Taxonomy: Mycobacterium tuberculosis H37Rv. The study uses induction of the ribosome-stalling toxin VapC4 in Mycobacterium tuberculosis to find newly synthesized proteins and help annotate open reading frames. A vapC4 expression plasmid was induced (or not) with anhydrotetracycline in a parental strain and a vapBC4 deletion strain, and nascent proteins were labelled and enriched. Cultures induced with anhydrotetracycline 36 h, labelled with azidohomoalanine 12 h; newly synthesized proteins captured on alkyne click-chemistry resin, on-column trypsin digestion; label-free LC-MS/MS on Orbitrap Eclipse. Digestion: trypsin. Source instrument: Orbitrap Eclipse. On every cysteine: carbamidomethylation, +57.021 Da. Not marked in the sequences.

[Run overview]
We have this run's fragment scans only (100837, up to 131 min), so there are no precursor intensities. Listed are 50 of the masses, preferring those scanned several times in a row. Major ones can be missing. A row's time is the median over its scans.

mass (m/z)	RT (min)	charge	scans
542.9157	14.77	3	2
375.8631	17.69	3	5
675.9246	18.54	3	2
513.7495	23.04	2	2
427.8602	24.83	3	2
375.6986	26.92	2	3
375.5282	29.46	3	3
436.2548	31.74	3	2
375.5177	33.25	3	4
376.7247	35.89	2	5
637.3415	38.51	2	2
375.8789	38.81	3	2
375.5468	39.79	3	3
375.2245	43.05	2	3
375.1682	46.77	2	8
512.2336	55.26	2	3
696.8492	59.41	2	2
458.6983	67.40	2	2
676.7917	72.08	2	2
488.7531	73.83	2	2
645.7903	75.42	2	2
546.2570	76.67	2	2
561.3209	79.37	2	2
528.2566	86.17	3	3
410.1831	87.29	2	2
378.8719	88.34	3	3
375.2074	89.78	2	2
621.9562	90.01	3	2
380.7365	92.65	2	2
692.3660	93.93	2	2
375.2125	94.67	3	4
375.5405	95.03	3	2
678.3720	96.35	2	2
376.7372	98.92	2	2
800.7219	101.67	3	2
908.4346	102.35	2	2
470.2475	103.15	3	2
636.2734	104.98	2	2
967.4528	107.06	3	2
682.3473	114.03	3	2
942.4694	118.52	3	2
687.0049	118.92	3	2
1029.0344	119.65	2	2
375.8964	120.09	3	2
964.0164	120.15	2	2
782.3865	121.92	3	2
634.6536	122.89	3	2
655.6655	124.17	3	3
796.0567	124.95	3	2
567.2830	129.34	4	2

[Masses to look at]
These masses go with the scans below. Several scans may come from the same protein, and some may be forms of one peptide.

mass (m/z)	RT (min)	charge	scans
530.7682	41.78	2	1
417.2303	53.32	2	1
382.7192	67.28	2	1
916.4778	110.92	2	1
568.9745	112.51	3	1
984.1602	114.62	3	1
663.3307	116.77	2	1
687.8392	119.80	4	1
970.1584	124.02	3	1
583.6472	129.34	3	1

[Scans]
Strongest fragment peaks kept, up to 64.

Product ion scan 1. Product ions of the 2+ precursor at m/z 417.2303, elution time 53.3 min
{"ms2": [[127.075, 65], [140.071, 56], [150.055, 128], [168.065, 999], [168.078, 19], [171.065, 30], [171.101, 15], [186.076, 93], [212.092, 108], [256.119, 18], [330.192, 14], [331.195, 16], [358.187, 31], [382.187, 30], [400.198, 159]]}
Marked peaks: -
ID: unassigned

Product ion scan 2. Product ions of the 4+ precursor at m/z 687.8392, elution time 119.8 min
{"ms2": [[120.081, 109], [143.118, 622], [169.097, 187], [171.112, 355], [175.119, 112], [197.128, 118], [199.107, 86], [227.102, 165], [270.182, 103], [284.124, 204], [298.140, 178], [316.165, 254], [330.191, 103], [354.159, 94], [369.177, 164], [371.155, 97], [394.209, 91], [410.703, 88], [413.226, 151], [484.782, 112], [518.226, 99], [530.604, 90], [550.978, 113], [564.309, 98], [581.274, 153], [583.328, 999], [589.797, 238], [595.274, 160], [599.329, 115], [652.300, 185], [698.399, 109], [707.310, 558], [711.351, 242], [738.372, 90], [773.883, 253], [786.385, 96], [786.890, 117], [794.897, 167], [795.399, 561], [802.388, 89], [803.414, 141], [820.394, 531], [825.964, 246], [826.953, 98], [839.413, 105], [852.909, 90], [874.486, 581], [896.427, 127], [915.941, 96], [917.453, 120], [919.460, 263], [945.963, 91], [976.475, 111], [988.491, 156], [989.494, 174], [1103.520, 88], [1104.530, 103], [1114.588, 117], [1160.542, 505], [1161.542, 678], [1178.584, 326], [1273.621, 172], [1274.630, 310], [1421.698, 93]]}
Marked peaks:
  169.097 y2++
  394.209 y3
  564.309 y5
  711.351 y6
  839.413 y7
  1178.584 y10
  589.797 y10++
  773.883 y14++
  707.310 b8
  354.159 b8++
  820.394 b9
  410.703 b9++
  919.460 b10
  976.475 b11
  1114.588 y10-CH4SO
  802.388 b9-H2O
  270.182 LVG internal
  284.124 PAD internal
  298.140 PEA internal
  369.177 PEAA internal
  518.226 LEQM[+15.9949] internal
  595.274 PEPEAA internal
ID: THGAGPADLVGPEPEAAPLEQM[+15.9949]GLGW[+3.9949]K, speculative, 35%

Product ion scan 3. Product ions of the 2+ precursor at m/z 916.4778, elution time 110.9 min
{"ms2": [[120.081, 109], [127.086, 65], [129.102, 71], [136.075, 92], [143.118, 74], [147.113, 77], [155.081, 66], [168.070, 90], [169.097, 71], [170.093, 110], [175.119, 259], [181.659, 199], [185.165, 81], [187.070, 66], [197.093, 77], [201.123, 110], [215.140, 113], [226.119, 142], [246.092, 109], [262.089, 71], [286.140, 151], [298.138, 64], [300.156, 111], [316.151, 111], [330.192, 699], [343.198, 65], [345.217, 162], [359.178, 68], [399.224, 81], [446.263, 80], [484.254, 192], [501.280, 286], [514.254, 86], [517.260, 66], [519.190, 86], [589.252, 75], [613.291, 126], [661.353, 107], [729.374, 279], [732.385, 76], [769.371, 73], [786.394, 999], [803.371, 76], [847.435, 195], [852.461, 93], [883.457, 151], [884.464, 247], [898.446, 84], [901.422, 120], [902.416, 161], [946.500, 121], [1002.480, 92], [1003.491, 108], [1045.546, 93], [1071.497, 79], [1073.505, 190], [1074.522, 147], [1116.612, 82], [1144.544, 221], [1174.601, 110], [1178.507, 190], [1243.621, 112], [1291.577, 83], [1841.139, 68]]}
Marked peaks:
  147.113 y1
  345.217 y3
  446.263 y4
  661.353 y6
  847.435 y7
  946.500 y8
  1174.601 y10
  187.070 b2
  300.156 b3
  129.102 y1-H2O
  769.371 b8-H2O
ID: DAITSGIEVVWTNTPTK, good, 90%
Likely also present: NMITGAAQM[+15.9949]DGAILVVAATDGPMPQTR, charge 3, m/z 915.78; its peaks: y1 175.119, b2 246.092, b3 359.178, y4 501.280, y6 729.374, y7 786.394, y8 901.422, y10 1073.505, y11 1144.544

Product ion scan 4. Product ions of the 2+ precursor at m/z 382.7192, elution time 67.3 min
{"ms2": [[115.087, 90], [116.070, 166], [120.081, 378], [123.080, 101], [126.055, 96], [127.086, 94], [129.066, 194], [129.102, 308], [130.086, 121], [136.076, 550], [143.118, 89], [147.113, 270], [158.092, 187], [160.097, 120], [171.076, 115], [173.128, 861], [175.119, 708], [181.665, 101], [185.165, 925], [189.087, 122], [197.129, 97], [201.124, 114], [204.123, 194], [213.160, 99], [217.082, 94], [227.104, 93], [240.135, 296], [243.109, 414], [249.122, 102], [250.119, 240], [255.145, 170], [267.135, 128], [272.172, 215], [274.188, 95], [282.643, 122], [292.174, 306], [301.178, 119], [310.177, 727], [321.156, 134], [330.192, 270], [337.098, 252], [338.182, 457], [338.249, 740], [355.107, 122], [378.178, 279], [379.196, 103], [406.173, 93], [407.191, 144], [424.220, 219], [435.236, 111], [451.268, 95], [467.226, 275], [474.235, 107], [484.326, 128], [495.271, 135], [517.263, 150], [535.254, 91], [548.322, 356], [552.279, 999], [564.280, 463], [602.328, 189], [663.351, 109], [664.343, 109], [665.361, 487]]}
Marked peaks:
  147.113 y1
  310.177 y2
  424.220 y3
  552.279 y5
  665.361 y6
  213.160 b2
  129.102 y1-H2O
  130.086 y1-NH3
  407.191 y3-NH3
  535.254 y5-NH3
  185.165 a2
  243.109 GAN internal
  406.173 GANY internal
  136.076 imm Y
ID: VLGANYK, firm, 98%

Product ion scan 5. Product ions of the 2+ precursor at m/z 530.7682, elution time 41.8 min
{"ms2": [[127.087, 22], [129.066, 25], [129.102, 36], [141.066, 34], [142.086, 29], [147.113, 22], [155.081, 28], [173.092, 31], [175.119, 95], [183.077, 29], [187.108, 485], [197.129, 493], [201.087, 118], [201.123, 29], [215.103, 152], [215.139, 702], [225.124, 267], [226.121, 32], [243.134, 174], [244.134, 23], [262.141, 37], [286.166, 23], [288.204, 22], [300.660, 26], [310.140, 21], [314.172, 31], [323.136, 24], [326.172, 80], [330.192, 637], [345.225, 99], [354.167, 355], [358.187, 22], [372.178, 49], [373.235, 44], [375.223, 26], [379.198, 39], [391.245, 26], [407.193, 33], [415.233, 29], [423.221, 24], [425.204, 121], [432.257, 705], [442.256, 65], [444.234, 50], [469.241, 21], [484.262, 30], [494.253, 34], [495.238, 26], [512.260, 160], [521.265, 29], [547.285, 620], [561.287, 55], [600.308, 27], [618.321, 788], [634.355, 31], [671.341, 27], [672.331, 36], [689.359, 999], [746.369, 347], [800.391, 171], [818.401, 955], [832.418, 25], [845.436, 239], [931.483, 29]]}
Marked peaks:
  175.119 y1
  288.204 y2
  345.225 y3
  432.257 y4
  547.285 y5
  618.321 y6
  689.359 y7
  818.401 y8
  931.483 y9
  243.134 b2
  372.178 b3
  415.233 y4-NH3
  600.308 y6-H2O
  300.660 y6-H2O++
  672.331 y7-NH3
  800.391 y8-H2O
  225.124 b2-H2O
  354.167 b3-H2O
  425.204 b4-H2O
  215.139 a2
  173.092 EA-CO internal
  183.077 EA-H2O internal
  201.087 EA internal
ID: ELEAADSGIR, firm, 99%
Likely also present: DVVGQEGLDK, charge 2, m/z 530.27; its peaks: y1 147.113, b2 215.103, y2 262.141, b3 314.172, y3 375.223, y5 561.287, y7 746.369, y8 845.436

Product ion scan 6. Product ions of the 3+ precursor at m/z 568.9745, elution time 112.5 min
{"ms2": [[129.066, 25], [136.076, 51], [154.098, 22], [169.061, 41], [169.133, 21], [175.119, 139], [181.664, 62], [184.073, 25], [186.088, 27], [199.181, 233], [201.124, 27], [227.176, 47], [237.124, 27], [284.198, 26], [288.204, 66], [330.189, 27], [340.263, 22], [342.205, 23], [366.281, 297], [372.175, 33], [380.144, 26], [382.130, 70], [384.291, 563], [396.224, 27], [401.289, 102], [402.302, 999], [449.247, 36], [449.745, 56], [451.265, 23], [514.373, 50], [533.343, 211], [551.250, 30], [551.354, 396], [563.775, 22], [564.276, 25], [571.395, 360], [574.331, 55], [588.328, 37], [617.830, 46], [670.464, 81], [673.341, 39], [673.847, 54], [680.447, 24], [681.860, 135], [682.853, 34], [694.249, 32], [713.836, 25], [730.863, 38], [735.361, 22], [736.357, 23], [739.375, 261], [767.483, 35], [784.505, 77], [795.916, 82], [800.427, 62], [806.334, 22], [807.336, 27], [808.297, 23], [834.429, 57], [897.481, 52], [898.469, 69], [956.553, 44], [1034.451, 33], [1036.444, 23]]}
Marked peaks: -
ID: unknown

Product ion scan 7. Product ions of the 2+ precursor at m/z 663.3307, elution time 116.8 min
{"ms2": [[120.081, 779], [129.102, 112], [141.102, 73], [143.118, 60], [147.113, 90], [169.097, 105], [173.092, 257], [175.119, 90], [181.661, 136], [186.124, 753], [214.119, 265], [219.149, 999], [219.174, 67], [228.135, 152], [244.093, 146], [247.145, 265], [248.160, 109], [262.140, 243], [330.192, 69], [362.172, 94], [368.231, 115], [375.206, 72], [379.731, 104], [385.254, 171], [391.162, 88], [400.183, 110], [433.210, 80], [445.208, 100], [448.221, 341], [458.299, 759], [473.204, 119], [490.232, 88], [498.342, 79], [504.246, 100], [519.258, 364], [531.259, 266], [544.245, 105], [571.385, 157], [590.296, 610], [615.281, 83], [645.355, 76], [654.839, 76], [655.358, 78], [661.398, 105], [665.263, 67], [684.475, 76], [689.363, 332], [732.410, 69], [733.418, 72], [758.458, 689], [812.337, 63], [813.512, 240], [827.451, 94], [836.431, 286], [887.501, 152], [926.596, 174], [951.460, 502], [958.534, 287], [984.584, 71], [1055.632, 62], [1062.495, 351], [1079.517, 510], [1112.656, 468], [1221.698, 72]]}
Marked peaks:
  147.113 y1
  262.140 y2
  448.221 y3
  519.258 y4
  590.296 y5
  689.363 y6
  836.431 y7
  951.460 y8
  1079.517 y9
  247.145 b2
  375.206 b3
  490.232 b4
  129.102 y1-H2O
  1062.495 y9-NH3
  531.259 y9-H2O++
  473.204 b4-NH3
  219.149 a2
  228.135 VQ internal
  244.093 QD internal
  362.172 DFV internal
  391.162 QDF internal
  433.210 DFVA internal
  120.081 imm F
ID: FVQDFVAAWDK, firm, 99%
Likely also present: NVGEIELLPITK, charge 2, m/z 663.39; its peaks: b2 214.119, y2 248.160, b4 400.183, y4 458.299, y5 571.385, y7 813.512, y8 926.596, y9 1055.632, y10 1112.656

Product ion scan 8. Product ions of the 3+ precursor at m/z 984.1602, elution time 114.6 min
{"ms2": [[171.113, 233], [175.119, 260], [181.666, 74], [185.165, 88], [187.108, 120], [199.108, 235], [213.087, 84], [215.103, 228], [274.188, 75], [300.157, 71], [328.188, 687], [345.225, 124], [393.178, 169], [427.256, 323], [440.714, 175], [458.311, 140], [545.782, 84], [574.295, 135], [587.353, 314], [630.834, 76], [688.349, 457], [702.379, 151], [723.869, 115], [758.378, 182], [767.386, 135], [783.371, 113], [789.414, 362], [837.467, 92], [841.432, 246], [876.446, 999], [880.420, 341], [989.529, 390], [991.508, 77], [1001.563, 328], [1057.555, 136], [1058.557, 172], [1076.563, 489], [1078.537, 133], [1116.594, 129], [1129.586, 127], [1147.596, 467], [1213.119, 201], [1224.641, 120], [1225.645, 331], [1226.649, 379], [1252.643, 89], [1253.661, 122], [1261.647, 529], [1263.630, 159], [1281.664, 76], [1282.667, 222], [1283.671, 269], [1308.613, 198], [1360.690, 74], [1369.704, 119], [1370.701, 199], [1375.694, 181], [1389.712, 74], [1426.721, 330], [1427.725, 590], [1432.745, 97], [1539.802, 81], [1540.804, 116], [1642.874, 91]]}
Marked peaks:
  175.119 y1
  274.188 y2
  345.225 y3
  458.311 y4
  587.353 y5
  702.379 y6
  789.414 y7
  876.446 y8
  989.529 y9
  1076.563 y10
  1147.596 y11
  1432.745 y14
  1642.874 y16
  1213.119 y23++
  1261.647 y24++
  1360.690 y26++
  1308.613 b12
  1058.557 y10-H2O
  1129.586 y11-H2O
  1252.643 y24-H2O++
  213.087 b2-H2O
  300.157 a3
  171.113 LG internal
  199.108 TP internal
ID: [+42.0106]-STPTPPALDRDDPLGLDASLSSDEIAVR, firm, 99%
Likely also present: DVIVIGSGPAGYTAALYAAR, charge 2, m/z 983.03; its peaks: b2 215.103, b3 328.188, b4 427.256, y12 1224.641, y13 1281.664

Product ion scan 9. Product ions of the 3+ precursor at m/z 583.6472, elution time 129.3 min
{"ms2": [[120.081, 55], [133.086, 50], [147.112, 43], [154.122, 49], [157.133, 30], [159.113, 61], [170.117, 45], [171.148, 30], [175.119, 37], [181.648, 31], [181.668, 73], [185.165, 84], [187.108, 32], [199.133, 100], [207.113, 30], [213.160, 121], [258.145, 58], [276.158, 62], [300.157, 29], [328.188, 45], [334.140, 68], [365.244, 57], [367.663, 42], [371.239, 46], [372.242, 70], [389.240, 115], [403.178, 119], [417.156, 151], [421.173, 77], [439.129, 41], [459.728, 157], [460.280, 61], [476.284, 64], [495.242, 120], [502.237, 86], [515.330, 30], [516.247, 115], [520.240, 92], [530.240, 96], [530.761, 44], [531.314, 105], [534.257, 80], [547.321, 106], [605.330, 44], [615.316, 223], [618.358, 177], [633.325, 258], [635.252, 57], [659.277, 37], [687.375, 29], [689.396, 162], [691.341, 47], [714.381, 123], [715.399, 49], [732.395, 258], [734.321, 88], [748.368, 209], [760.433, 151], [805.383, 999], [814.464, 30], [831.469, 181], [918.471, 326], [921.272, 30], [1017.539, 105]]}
Marked peaks:
  147.112 y1
  276.158 y2
  389.240 y3
  460.280 y4
  531.314 y5
  691.341 y6
  748.368 y7
  805.383 y8
  918.471 y9
  1017.539 y10
  187.108 b2
  520.240 b5
  633.325 b6
  732.395 b7
  831.469 b8
  258.145 y2-H2O
  502.237 b5-H2O
  615.316 b6-H2O
  714.381 b7-H2O
  159.113 a2
  605.330 a6
  185.165 LV-CO internal
  213.160 LV internal
  300.157 ADL internal
  328.188 DLV internal
  334.140 FAD internal
  421.173 SFAD internal
  120.081 imm F
ID: VSFADLVVLGGCAAIEK, firm, 99%

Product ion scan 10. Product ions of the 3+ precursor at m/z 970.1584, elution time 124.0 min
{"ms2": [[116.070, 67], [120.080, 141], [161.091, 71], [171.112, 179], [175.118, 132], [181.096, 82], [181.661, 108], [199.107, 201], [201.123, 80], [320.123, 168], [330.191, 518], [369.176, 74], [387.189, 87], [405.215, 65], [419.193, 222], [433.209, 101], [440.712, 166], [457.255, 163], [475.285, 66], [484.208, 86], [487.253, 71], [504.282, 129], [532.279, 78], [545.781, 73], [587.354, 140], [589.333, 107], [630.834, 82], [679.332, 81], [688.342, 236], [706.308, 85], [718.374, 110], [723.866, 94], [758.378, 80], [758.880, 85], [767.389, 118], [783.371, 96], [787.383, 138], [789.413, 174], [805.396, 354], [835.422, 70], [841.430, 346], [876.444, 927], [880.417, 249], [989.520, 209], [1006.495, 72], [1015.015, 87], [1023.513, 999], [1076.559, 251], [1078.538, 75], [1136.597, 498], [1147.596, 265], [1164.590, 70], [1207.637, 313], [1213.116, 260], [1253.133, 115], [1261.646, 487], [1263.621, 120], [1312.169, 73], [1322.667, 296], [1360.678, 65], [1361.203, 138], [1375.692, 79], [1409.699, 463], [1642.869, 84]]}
Compared with scan 8, the neutral mass is about 42.01 Da lighter. Recurring here: that scan's y7, y8, y9, y10, y11, y16, y23++ and y24++.
Marked peaks:
  175.118 y1
  587.354 y5
  789.413 y7
  876.444 y8
  989.520 y9
  1076.559 y10
  1147.596 y11
  1642.869 y16
  1015.015 y19++
  1164.590 y22++
  1213.116 y23++
  1261.646 y24++
  1312.169 y25++
  387.189 b4
  767.389 b15++
  1006.495 y19-NH3++
  1253.133 y24-NH3++
  369.176 b4-H2O
  758.378 b15-H2O++
  161.091 a2
  758.880 b15-H2O++ isotope
ID: STPTPPALDRDDPLGLDASLSSDEIAVR, firm, 99%

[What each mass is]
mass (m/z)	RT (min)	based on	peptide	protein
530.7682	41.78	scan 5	ELEAADSGIR	fadE7
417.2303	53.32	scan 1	not assigned	-
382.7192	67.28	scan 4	VLGANYK	katG
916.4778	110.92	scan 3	DAITSGIEVVWTNTPTK	katG
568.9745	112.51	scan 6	not assigned	-
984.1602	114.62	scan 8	[+42.0106]-STPTPPALDRDDPLGLDASLSSDEIAVR	fadE7
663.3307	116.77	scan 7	FVQDFVAAWDK	katG
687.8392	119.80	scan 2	THGAGPADLVGPEPEAAPLEQM[+15.9949]GLGW[+3.9949]K (only a guess)	katG, if the peptide is right
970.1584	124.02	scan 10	STPTPPALDRDDPLGLDASLSSDEIAVR	fadE7
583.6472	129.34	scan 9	VSFADLVVLGGCAAIEK	katG

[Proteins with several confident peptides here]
- Scans 3, 4, 7 and 9: 4 peptides of Catalase-peroxidase (katG, P9WIE5). These scans cover residues 311-327, 538-554, 633-639 and 720-730 of its 740 residues. Scan 2 may belong here too.
- Scans 5, 8 and 10: 2 peptides of Acyl-CoA dehydrogenase FadE7 (fadE7, P95208). These scans cover residues 2-29 and 92-101 of its 395 residues.